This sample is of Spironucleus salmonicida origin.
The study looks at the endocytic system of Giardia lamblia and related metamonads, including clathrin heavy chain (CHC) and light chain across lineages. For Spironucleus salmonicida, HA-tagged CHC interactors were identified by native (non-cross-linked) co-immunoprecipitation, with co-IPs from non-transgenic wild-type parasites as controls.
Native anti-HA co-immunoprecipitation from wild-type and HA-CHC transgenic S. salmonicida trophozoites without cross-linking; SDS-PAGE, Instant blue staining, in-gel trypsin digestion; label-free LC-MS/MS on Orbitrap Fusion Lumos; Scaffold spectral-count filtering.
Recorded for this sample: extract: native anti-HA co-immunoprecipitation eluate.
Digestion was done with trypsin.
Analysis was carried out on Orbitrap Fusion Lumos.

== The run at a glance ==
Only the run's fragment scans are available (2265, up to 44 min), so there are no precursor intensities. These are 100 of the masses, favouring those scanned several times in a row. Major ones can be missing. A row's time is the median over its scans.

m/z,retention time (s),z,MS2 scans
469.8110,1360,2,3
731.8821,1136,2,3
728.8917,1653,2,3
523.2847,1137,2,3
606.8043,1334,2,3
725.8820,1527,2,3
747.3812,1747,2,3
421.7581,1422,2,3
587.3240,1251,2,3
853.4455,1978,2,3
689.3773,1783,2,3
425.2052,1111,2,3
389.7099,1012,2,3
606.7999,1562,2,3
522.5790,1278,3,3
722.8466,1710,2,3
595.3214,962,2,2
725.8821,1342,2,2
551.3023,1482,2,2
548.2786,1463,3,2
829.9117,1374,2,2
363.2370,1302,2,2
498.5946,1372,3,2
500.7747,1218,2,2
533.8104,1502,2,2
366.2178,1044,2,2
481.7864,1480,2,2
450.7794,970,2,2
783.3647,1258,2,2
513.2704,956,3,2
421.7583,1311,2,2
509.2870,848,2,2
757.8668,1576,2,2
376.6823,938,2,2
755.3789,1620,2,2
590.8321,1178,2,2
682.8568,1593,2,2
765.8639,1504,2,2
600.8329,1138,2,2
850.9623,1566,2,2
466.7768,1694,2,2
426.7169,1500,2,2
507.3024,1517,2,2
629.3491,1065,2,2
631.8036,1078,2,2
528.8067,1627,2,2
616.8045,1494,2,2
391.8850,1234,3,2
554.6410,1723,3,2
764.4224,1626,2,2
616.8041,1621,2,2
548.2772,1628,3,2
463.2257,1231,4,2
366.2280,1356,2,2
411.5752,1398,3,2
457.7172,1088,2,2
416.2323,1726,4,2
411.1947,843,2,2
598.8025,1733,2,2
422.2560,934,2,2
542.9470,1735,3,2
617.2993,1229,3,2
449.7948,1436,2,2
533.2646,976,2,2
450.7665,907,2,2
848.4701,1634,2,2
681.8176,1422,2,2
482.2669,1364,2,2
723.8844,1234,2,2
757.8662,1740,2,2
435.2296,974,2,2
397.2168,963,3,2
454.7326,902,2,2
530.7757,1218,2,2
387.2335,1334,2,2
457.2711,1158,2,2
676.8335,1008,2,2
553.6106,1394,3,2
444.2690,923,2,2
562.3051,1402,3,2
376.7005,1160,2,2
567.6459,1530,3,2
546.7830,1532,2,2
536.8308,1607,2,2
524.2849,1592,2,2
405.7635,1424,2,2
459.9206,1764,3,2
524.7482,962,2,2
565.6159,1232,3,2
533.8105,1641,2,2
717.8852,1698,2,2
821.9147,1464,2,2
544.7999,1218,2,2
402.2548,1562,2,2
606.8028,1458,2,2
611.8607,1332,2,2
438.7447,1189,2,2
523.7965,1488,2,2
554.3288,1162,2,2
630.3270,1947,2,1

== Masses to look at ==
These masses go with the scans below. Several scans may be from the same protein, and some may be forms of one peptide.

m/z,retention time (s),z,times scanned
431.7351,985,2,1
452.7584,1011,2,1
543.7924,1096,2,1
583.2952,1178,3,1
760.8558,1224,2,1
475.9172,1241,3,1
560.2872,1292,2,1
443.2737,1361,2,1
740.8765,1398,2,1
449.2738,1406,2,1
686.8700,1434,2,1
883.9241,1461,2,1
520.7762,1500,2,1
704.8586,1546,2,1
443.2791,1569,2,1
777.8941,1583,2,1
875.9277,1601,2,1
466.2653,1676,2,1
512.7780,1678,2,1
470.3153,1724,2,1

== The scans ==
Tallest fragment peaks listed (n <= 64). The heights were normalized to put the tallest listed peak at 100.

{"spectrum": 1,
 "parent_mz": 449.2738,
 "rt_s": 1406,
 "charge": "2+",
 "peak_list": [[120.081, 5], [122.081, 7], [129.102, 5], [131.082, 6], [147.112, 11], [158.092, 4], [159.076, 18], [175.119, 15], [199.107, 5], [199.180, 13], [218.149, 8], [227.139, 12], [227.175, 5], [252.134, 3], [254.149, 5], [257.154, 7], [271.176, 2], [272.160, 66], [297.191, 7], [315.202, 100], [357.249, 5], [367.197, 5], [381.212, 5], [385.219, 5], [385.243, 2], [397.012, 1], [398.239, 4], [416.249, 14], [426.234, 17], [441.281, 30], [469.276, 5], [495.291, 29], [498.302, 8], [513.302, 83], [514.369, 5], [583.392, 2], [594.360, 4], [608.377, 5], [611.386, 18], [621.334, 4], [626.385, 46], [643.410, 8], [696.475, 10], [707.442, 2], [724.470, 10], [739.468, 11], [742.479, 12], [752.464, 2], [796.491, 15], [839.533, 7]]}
Explained peaks: 147.112 y1+, 218.149 y2+, 315.202 y3+, 416.249 y4+, 513.302 y5+, 257.154 y5++, 626.385 y6+, 739.468 y7+, 796.491 y8+, 159.076 b2+, 272.160 b3+, 385.243 b4+, 129.102 y1-H2O+, 297.191 y3-H2O+, 398.239 y4-H2O+, 495.291 y5-H2O+, 608.377 y6-H2O+, 254.149 b3-H2O+, 131.082 a2+, 357.249 a4+, 199.107 int PT, 199.180 int LL-CO, 227.175 int LL, 367.197 int PTPA
Peptide matches: {"TGLLPTPAK": "confident, 99%"}
Protein: Dynein heavy chain (SS50377_15593, V6LJN2)

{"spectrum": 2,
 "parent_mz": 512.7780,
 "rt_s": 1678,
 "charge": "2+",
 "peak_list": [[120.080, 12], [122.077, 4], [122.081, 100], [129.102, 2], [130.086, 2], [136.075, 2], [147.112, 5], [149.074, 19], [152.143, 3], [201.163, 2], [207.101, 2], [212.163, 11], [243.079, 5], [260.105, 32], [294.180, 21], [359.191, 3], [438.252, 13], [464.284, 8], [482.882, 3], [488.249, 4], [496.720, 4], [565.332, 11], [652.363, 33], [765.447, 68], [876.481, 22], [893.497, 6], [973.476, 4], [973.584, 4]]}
Explained peaks: 147.112 y1+, 294.180 y2+, 464.284 y4+, 565.332 y5+, 652.363 y6+, 765.447 y7+, 893.497 y8+, 260.105 b2+, 129.102 y1-H2O+, 130.086 y1-NH3+, 876.481 y8-NH3+, 438.252 y8-H2O++, 243.079 b2-NH3+, 359.191 int LSTG, 120.080 F immonium
Peptide matches: {"MQLSTGLFK": "confident, 99%"}
Protein: Dynein heavy chain (SS50377_15593, V6LJN2)

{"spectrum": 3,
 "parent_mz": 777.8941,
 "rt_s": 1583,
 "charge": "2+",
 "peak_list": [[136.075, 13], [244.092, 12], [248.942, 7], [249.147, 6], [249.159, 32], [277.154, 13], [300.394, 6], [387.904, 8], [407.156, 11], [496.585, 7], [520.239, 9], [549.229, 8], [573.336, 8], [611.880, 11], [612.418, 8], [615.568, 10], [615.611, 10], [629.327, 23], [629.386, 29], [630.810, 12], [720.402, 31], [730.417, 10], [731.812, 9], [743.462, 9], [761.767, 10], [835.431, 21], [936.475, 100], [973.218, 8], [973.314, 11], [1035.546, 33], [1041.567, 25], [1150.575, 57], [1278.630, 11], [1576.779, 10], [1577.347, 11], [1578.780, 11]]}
Explained peaks: 573.336 y5+, 720.402 y6+, 835.431 y7+, 936.475 y8+, 1035.546 y9+, 1150.575 y10+, 1278.630 y11+, 277.154 b2+, 520.239 b4+, 630.810 y11-H2O++, 249.159 a2+, 244.092 int QD, 407.156 int YQD, 136.075 Y immonium
Peptide matches: {"LYQDVTDFNALQK": "confident, 99%"}
Protein: Dynein heavy chain (SS50377_15593, V6LJN2)

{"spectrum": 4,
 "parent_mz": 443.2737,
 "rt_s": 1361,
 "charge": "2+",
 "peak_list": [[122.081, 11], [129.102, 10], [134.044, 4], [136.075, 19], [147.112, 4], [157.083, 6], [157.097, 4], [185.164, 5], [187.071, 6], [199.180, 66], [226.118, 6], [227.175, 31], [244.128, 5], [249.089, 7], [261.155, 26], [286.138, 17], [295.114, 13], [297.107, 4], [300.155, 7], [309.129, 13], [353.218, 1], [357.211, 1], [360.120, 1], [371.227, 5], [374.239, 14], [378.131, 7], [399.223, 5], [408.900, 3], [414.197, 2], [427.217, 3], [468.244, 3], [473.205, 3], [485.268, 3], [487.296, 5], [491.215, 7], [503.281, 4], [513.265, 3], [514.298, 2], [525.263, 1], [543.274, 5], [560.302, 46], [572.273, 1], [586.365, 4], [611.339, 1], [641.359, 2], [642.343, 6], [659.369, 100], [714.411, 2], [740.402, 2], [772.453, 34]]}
Explained peaks: 147.112 y1+, 261.155 y2+, 374.239 y3+, 503.281 y4+, 560.302 y5+, 659.369 y6+, 772.453 y7+, 227.175 b2+, 129.102 y1-H2O+, 244.128 y2-NH3+, 357.211 y3-NH3+, 485.268 y4-H2O+, 543.274 y5-NH3+, 641.359 y6-H2O+, 642.343 y6-NH3+, 199.180 a2+, 157.097 int VG, 187.071 int GE, 286.138 int VGE, 300.155 int GEL, 399.223 int LVGE, 414.197 int GELN
Peptide matches: {"ILVGELNK": "confident, 99%"}
Protein: Dynein heavy chain (SS50377_15593, V6LJN2)

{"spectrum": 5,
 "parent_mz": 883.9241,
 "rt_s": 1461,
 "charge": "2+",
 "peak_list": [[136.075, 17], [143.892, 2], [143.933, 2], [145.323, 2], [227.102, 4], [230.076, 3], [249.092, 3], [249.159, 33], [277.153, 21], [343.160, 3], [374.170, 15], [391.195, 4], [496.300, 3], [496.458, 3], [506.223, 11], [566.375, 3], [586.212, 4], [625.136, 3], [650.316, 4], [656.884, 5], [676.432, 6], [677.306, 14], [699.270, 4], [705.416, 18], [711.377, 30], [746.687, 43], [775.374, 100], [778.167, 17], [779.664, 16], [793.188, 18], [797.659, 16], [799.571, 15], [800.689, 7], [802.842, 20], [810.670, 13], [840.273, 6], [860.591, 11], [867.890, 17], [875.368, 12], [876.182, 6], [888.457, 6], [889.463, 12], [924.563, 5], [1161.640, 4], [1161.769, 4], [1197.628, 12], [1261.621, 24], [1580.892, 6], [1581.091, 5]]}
Explained peaks: 775.374 y6+, 888.457 y7+, 1261.621 y10+, 277.153 b2+, 391.195 b3+, 506.223 b4+, 711.377 y6-CH4SO+, 1197.628 y10-CH4SO+, 374.170 b3-NH3+, 249.159 a2+, 343.160 int IND, 136.075 Y immonium
Peptide matches: {"YINDPEFIPQQM[Oxidation]QK": "fairly confident, 90%"}
Protein: Dynein heavy chain (SS50377_15593, V6LJN2)

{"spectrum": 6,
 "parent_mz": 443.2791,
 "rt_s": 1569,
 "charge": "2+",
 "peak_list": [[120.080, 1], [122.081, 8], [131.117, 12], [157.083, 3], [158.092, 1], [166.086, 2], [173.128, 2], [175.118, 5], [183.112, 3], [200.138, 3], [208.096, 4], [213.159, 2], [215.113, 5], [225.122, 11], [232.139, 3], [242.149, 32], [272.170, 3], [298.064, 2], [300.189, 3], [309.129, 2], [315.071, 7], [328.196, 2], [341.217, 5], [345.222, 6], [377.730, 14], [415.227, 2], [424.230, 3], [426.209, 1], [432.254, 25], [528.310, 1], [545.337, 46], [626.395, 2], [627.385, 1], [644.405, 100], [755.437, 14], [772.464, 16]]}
Explained peaks: 175.118 y1+, 232.139 y2+, 345.222 y3+, 432.254 y4+, 545.337 y5+, 644.405 y6+, 772.464 y7+, 242.149 b2+, 341.217 b3+, 158.092 y1-NH3+, 215.113 y2-NH3+, 328.196 y3-NH3+, 415.227 y4-NH3+, 528.310 y5-NH3+, 626.395 y6-H2O+, 627.385 y6-NH3+, 755.437 y7-NH3+, 377.730 y7-H2O++, 225.122 b2-NH3+, 213.159 int VL, 300.189 int VLS
Peptide matches: {"IQVLSLGR": "confident, 99%"}
Protein: Dynein heavy chain (SS50377_15593, V6LJN2)

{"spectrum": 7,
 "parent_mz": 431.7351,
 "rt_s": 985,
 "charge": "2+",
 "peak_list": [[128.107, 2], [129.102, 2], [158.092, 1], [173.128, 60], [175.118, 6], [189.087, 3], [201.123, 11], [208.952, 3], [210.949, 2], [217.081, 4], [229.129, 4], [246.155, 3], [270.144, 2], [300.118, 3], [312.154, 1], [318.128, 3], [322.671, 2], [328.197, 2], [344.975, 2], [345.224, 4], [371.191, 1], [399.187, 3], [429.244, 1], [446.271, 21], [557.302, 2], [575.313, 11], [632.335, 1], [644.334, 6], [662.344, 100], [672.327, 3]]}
Explained peaks: 175.118 y1+, 246.155 y2+, 345.224 y3+, 446.271 y4+, 575.313 y5+, 662.344 y6+, 201.123 b2+, 158.092 y1-NH3+, 229.129 y2-NH3+, 328.197 y3-NH3+, 429.244 y4-NH3+, 557.302 y5-H2O+, 644.334 y6-H2O+, 322.671 y6-H2O++, 270.144 b3-H2O+, 399.187 b4-H2O+, 173.128 a2+, 189.087 int SE-CO, 217.081 int SE, 300.118 int SET-H2O, 318.128 int SET
Peptide matches: {"SLSETVAR": "confident, 99%"}
Protein: Dynein heavy chain (SS50377_15593, V6LJN2)

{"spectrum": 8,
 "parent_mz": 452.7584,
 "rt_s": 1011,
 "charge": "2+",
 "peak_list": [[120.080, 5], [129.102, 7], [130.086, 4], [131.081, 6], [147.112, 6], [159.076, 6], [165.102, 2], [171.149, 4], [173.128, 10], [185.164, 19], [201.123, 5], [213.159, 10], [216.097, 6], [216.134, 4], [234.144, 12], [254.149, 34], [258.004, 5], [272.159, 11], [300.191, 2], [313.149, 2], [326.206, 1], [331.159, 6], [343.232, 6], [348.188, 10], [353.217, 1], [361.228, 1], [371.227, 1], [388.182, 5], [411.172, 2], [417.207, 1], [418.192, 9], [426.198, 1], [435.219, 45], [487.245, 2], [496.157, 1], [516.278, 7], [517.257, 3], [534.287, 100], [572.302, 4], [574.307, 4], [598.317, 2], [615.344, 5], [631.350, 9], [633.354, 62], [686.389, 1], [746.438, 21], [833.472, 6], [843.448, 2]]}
Explained peaks: 147.112 y1+, 234.144 y2+, 348.188 y3+, 435.219 y4+, 534.287 y5+, 633.354 y6+, 746.438 y7+, 833.472 y8+, 159.076 b2+, 272.159 b3+, 371.227 b4+, 129.102 y1-H2O+, 130.086 y1-NH3+, 216.134 y2-H2O+, 331.159 y3-NH3+, 417.207 y4-H2O+, 418.192 y4-NH3+, 516.278 y5-H2O+, 517.257 y5-NH3+, 615.344 y6-H2O+, 254.149 b3-H2O+, 353.217 b4-H2O+, 131.081 a2+, 343.232 a4+, 173.128 int SL-CO, 185.164 int LV-CO, 201.123 int SL, 213.159 int LV, 300.191 int SLV, 388.182 int VSNS
Peptide matches: {"ASLVVSNSK": "confident, 99%"}
Protein: Dynein heavy chain (SS50377_15593, V6LJN2)

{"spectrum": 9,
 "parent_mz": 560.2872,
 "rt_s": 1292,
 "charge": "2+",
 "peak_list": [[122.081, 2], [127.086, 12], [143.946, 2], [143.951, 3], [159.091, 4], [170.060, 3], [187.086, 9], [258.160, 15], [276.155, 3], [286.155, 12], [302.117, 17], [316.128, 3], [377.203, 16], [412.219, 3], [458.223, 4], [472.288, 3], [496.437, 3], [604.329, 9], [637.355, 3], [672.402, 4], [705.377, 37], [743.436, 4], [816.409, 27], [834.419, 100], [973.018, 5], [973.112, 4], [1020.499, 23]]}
Explained peaks: 276.155 y2+, 377.203 y3+, 604.329 y5+, 705.377 y6+, 834.419 y7+, 1020.499 y8+, 286.155 b2+, 816.409 y7-H2O+, 258.160 a2+, 316.128 int WE, 458.223 int ETNI, 159.091 W immonium
Peptide matches: {"VWETNITEK": "confident, 99%"}
Protein: Dynein heavy chain (SS50377_15593, V6LJN2)

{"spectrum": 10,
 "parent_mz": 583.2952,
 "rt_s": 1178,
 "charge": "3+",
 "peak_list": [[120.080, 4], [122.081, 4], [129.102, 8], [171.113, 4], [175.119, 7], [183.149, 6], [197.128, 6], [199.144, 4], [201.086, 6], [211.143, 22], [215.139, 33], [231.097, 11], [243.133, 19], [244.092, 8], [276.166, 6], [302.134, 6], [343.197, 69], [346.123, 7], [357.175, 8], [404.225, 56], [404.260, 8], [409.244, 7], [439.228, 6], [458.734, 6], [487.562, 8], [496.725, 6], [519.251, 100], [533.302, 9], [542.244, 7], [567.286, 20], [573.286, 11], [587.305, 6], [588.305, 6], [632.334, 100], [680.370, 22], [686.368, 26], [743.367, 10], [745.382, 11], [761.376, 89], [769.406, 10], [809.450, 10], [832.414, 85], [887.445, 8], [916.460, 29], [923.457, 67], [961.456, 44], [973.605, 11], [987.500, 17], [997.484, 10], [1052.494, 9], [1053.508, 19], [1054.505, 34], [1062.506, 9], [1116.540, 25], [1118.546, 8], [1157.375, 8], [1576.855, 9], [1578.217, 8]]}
Explained peaks: 175.119 y1+, 276.166 y2+, 404.225 y3+, 519.251 y4+, 632.334 y5+, 761.376 y6+, 832.414 y7+, 961.456 y8+, 1062.506 y9+, 573.286 b5+, 686.368 b6+, 916.460 b8+, 458.734 b8++, 987.500 b9+, 1116.540 b10+, 743.367 y6-H2O+, 211.143 b2-NH3+, 769.406 b7-H2O+, 197.128 int IT-H2O, 201.086 int EA, 215.139 int IT, 231.097 int TE, 243.133 int EI, 244.092 int DQ, 302.134 int TEA, 346.123 int ESE, 357.175 int IDQ
Peptide matches: {"VKESEITEAEIDQTR": "confident, 99%"}
Protein: Dynein heavy chain (SS50377_15593, V6LJN2)

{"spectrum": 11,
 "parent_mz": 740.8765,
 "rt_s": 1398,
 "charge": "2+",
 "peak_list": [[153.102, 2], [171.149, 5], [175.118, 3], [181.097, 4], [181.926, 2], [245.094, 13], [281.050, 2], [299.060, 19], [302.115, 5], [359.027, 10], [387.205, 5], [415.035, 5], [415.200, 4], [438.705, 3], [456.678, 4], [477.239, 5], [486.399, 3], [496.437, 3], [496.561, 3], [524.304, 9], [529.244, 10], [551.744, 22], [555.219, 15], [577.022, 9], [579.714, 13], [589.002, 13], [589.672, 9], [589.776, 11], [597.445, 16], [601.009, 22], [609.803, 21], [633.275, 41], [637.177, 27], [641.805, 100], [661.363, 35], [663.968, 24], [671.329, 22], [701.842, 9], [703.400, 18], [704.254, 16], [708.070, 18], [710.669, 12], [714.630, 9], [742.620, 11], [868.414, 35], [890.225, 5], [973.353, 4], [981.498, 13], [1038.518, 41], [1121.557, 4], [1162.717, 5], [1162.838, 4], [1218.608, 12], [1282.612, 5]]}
Explained peaks: 175.118 y1+, 477.239 y4+, 868.414 y7+, 981.498 y8+, 1038.518 y9+, 1282.612 y11+, 641.805 y11++, 1121.557 y10-CH4SO+, 1218.608 y11-CH4SO+, 609.803 y11-CH4SO++, 171.149 a2+, 302.115 int PM[Oxidation]G, 415.200 int PM[Oxidation]GI
Peptide matches: {"VVPM[Oxidation]GIEVYNSTR": "confident, 99%"}
Protein: Dynein heavy chain (SS50377_15593, V6LJN2)

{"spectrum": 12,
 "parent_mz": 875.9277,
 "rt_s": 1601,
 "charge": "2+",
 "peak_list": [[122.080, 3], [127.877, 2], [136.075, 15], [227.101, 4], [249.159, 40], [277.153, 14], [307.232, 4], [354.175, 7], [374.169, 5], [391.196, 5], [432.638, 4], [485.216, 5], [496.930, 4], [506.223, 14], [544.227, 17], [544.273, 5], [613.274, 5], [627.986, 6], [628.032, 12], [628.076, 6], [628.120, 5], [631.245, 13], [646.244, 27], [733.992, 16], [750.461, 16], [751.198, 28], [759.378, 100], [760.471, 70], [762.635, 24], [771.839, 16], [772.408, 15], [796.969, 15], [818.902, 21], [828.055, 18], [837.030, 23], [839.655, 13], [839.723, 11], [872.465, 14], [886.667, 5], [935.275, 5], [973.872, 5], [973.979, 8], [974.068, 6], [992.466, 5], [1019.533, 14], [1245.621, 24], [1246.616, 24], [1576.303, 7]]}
Compared with scan 5, the neutral mass is about 15.99 Da lighter. Recurring here: that scan's b2+, b3+ and b4+. Shifted by that mass: scan 5's y6+ to 759.378, y7+ to 872.465, y10+ to 1245.621.
Explained peaks: 759.378 y6+, 872.465 y7+, 1019.533 y8+, 1245.621 y10+, 277.153 b2+, 391.196 b3+, 506.223 b4+, 992.466 b8+, 374.169 b3-NH3+, 249.159 a2+, 354.175 int PQQ, 485.216 int PQQM, 613.274 int PQQMQ, 136.075 Y immonium, 1246.616 y10+ isotope
Peptide matches: {"YINDPEFIPQQMQK": "fairly confident, 90%"}
Protein: Dynein heavy chain (SS50377_15593, V6LJN2)

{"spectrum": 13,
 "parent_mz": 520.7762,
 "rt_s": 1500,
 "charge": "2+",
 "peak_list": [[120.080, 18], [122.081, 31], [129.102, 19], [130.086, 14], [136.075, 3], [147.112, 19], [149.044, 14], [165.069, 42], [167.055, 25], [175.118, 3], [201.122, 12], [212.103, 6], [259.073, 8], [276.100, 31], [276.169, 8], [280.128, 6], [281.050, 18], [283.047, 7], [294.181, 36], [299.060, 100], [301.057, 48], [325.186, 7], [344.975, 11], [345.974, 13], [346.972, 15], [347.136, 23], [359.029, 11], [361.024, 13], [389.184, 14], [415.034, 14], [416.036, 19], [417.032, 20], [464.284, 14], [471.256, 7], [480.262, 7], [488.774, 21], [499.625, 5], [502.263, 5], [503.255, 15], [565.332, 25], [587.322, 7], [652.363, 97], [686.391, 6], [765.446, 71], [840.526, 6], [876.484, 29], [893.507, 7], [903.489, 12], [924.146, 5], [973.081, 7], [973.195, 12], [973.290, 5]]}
Against scan 2, the neutral mass is about 16.00 Da heavier. The peaks in common include scan 2's y1+, y2+, y4+, y5+, y6+, y7+ and y8+. Shifted by that mass: scan 2's b2+ to 276.100.
Explained peaks: 147.112 y1+, 294.181 y2+, 464.284 y4+, 565.332 y5+, 652.363 y6+, 765.446 y7+, 893.507 y8+, 276.100 b2+, 389.184 b3+, 129.102 y1-H2O+, 130.086 y1-NH3+, 276.169 y2-H2O+, 876.484 y8-NH3+, 212.103 b2-CH4SO+, 259.073 b2-NH3+, 325.186 b3-CH4SO+, 488.774 p-CH4SO++, 120.080 F immonium
Peptide matches: {"M[Oxidation]QLSTGLFK": "confident, 99%"}
Protein: Dynein heavy chain (SS50377_15593, V6LJN2)

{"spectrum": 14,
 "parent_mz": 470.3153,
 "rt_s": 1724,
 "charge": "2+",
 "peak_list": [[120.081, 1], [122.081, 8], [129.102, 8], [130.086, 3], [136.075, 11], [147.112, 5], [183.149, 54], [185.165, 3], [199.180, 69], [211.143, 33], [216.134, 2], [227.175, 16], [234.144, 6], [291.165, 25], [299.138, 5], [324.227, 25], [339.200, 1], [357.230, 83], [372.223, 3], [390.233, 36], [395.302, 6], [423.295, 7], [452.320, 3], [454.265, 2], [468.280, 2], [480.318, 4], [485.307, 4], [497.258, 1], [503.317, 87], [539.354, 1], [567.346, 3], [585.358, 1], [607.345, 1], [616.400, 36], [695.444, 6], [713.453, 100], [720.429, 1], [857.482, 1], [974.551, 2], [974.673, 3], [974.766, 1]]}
Explained peaks: 147.112 y1+, 234.144 y2+, 291.165 y3+, 390.233 y4+, 503.317 y5+, 616.400 y6+, 713.453 y7+, 357.230 y7++, 227.175 b2+, 324.227 b3+, 129.102 y1-H2O+, 130.086 y1-NH3+, 216.134 y2-H2O+, 372.223 y4-H2O+, 485.307 y5-H2O+, 695.444 y7-H2O+, 199.180 a2+, 183.149 int IP-CO, 211.143 int IP, 423.295 int PIIV, 480.318 int PIIVG, 567.346 int PIIVGS
Peptide matches: {"LIPIIVGSK": "confident, 99%"}
Protein: Dynein heavy chain (SS50377_15593, V6LJN2)

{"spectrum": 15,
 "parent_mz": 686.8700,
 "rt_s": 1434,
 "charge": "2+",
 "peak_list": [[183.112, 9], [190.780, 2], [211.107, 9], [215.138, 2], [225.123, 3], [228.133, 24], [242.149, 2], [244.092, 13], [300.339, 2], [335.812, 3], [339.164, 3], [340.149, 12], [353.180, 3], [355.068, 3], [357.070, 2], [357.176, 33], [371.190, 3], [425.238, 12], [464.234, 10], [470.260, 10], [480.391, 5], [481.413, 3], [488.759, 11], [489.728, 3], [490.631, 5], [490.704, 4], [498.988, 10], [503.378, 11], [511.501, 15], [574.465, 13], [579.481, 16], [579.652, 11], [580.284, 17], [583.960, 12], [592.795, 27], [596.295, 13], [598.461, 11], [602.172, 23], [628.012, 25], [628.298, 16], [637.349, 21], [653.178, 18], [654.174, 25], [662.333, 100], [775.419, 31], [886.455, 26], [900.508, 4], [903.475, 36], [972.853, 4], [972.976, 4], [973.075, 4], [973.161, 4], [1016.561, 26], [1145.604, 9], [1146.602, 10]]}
Explained peaks: 464.234 y4+, 662.333 y6+, 775.419 y7+, 903.475 y8+, 1016.561 y9+, 1145.604 y10+, 228.133 b2+, 357.176 b3+, 470.260 b4+, 886.455 y8-NH3+, 211.107 b2-NH3+, 339.164 b3-H2O+, 340.149 b3-NH3+, 242.149 int LQ, 244.092 int NE, 353.180 int ELQ-H2O, 371.190 int ELQ, 1146.602 y10+ isotope
Peptide matches: {"LNELQIPTSTEK": "confident, 99%"}
Protein: Dynein heavy chain (SS50377_15593, V6LJN2)

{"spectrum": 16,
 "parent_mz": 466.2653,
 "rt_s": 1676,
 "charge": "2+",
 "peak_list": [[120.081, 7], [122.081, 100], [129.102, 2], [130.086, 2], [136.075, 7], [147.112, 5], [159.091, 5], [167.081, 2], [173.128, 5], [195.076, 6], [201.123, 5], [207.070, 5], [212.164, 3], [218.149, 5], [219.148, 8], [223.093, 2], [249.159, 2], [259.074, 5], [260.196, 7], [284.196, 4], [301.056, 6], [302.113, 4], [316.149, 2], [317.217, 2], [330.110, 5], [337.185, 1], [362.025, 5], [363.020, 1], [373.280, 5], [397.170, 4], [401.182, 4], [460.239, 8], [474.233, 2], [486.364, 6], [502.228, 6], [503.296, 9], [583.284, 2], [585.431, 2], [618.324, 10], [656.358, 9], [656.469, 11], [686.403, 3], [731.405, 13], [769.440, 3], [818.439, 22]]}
Explained peaks: 147.112 y1+, 218.149 y2+, 317.217 y3+, 503.296 y4+, 618.324 y5+, 731.405 y6+, 818.439 y7+, 201.123 b2+, 129.102 y1-H2O+, 130.086 y1-NH3+, 173.128 a2+, 316.149 int SID, 401.182 int DWV, 502.228 int SIDW, 159.091 W immonium
Peptide matches: {"ISIDWVAK": "confident, 99%"}
Protein: Dynein heavy chain (SS50377_15593, V6LJN2)

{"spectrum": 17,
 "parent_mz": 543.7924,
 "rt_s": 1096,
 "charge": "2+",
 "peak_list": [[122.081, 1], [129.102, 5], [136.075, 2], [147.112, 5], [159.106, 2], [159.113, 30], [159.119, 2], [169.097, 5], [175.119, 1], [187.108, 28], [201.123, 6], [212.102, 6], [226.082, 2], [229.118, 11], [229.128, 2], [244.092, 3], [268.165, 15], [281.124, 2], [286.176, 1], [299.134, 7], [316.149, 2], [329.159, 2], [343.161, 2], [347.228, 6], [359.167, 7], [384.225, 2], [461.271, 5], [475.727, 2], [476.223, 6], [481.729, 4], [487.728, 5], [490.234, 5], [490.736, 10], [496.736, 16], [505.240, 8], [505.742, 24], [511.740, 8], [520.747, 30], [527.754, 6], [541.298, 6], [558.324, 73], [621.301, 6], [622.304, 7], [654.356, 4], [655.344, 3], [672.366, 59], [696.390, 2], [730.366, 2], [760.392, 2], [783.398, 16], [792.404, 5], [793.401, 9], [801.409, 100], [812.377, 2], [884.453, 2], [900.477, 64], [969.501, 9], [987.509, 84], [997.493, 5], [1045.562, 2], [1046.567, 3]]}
Explained peaks: 147.112 y1+, 347.228 y3+, 461.271 y4+, 558.324 y5+, 672.366 y6+, 801.409 y7+, 900.477 y8+, 987.509 y9+, 187.108 b2+, 286.176 b3+, 129.102 y1-H2O+, 541.298 y5-NH3+, 654.356 y6-H2O+, 655.344 y6-NH3+, 783.398 y7-H2O+, 969.501 y9-H2O+, 169.097 b2-H2O+, 268.165 b3-H2O+, 159.113 a2+, 201.123 int SL, 212.102 int NP, 226.082 int EN-H2O, 229.118 int VE, 244.092 int EN, 281.124 int PNS-H2O, 299.134 int PNS, 316.149 int SVE, 343.161 int VEN
Peptide matches: {"VSVENPNSLK": "confident, 99%"}
Protein: Dynein heavy chain (SS50377_15593, V6LJN2)

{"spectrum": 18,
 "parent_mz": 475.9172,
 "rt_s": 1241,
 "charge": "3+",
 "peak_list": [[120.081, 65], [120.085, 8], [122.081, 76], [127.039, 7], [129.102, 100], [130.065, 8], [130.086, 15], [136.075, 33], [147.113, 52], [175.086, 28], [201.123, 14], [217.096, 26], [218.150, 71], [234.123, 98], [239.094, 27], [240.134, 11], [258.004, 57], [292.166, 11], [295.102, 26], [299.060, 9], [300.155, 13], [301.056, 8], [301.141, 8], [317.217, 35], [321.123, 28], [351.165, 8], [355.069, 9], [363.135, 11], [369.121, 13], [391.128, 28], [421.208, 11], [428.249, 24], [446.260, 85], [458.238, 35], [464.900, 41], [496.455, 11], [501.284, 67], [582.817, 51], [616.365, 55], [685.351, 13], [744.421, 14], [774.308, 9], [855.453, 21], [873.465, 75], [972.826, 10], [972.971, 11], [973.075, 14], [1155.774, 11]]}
Explained peaks: 147.113 y1+, 218.150 y2+, 317.217 y3+, 446.260 y4+, 616.365 y6+, 744.421 y7+, 873.465 y8+, 501.284 y9++, 582.817 y10++, 129.102 y1-H2O+, 130.086 y1-NH3+, 201.123 y2-NH3+, 428.249 y4-H2O+, 855.453 y8-H2O+, 234.123 a2+, 292.166 int YK, 300.155 int GLE, 421.208 int YKE, 120.081 F immonium, 136.075 Y immonium
Peptide matches: {"NFYKEQGLEVAK": "confident, 99%"}
Protein: Dynein heavy chain (SS50377_15593, V6LJN2)

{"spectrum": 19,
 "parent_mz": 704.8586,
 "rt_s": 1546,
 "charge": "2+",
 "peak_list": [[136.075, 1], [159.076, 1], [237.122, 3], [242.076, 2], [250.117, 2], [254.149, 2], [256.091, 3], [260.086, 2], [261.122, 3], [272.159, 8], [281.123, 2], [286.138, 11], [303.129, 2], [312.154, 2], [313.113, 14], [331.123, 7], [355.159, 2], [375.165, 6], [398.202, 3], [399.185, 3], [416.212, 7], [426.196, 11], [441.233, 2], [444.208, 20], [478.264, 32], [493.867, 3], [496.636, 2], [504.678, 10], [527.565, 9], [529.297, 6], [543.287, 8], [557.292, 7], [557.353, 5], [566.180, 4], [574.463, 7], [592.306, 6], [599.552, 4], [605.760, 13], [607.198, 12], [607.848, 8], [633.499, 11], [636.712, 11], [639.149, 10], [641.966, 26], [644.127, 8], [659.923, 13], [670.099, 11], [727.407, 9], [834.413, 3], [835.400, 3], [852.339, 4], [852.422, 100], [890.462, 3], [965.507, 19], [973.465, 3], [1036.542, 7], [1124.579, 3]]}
Explained peaks: 478.264 y4+, 592.306 y5+, 852.422 y7+, 965.507 y8+, 1036.542 y9+, 286.138 b3+, 444.208 b5+, 557.292 b6+, 834.413 y7-H2O+, 835.400 y7-NH3+, 355.159 b4-H2O+, 426.196 b5-H2O+, 416.212 a5+, 529.297 a6+, 159.076 int SA, 242.076 int GDS-H2O, 254.149 int SAI-H2O, 260.086 int GDS, 261.122 int PY, 272.159 int SAI, 331.123 int GDSA, 375.165 int PYN, 136.075 Y immonium
Peptide matches: {"LGDSAIPYNPSFK": "confident, 99%"}
Protein: Dynein heavy chain (SS50377_15593, V6LJN2)

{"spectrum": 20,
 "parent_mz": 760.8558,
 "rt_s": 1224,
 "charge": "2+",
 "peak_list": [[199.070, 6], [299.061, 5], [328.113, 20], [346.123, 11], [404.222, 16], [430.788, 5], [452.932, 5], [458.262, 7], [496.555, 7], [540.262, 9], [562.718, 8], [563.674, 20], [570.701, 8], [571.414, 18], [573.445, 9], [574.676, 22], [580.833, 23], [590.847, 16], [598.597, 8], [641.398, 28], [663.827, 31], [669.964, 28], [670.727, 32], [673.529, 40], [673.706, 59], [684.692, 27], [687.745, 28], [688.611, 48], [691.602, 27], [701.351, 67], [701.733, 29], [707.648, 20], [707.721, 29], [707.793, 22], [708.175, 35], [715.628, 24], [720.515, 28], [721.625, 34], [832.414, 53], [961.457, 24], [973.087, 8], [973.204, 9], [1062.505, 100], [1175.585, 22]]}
Against scan 10, this peptide measures about 227.17 Da lighter. Recurring here: scan 10's y3+, y7+, y8+ and y9+. Moved by the same mass: that scan's b5+ to 346.123 (b3+ here).
Explained peaks: 404.222 y3+, 832.414 y7+, 961.457 y8+, 1062.505 y9+, 1175.585 y10+, 346.123 b3+, 199.070 b2-H2O+, 328.113 b3-H2O+
Peptide matches: {"ESEITEAEIDQTR": "fairly confident, 90%"}
Protein: Dynein heavy chain (SS50377_15593, V6LJN2)

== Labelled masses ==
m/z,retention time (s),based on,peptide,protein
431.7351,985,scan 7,SLSETVAR,Dynein heavy chain (V6LJN2)
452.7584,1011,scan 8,ASLVVSNSK,Dynein heavy chain (V6LJN2)
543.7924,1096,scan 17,VSVENPNSLK,Dynein heavy chain (V6LJN2)
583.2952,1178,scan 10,VKESEITEAEIDQTR,Dynein heavy chain (V6LJN2)
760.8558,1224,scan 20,ESEITEAEIDQTR,Dynein heavy chain (V6LJN2)
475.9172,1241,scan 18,NFYKEQGLEVAK,Dynein heavy chain (V6LJN2)
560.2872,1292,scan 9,VWETNITEK,Dynein heavy chain (V6LJN2)
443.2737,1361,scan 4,ILVGELNK,Dynein heavy chain (V6LJN2)
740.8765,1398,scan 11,VVPM[Oxidation]GIEVYNSTR,Dynein heavy chain (V6LJN2)
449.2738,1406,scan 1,TGLLPTPAK,Dynein heavy chain (V6LJN2)
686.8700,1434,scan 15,LNELQIPTSTEK,Dynein heavy chain (V6LJN2)
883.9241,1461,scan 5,YINDPEFIPQQM[Oxidation]QK,Dynein heavy chain (V6LJN2)
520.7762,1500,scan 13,M[Oxidation]QLSTGLFK,Dynein heavy chain (V6LJN2)
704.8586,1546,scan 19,LGDSAIPYNPSFK,Dynein heavy chain (V6LJN2)
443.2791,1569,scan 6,IQVLSLGR,Dynein heavy chain (V6LJN2)
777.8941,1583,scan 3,LYQDVTDFNALQK,Dynein heavy chain (V6LJN2)
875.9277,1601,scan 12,YINDPEFIPQQMQK,Dynein heavy chain (V6LJN2)
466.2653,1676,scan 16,ISIDWVAK,Dynein heavy chain (V6LJN2)
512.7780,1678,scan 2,MQLSTGLFK,Dynein heavy chain (V6LJN2)
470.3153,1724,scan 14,LIPIIVGSK,Dynein heavy chain (V6LJN2)

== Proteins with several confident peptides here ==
- Scans 1, 2, 3, 4, 5, 6, 7, 8, 9, 10, 11, 12, 13, 14, 15, 16, 17, 18, 19 and 20: 18 peptides of Dynein heavy chain (SS50377_15593, V6LJN2). These scans cover residues 2714-2735, 2845-2865, 3176-3184, 3362-3375, 3420-3427, 3519-3538, 3598-3609, 3662-3674, 3727-3735, 3782-3796, 4057-4064, 4140-4149, 4155-4163 and 4605-4613 of its 4677 residues.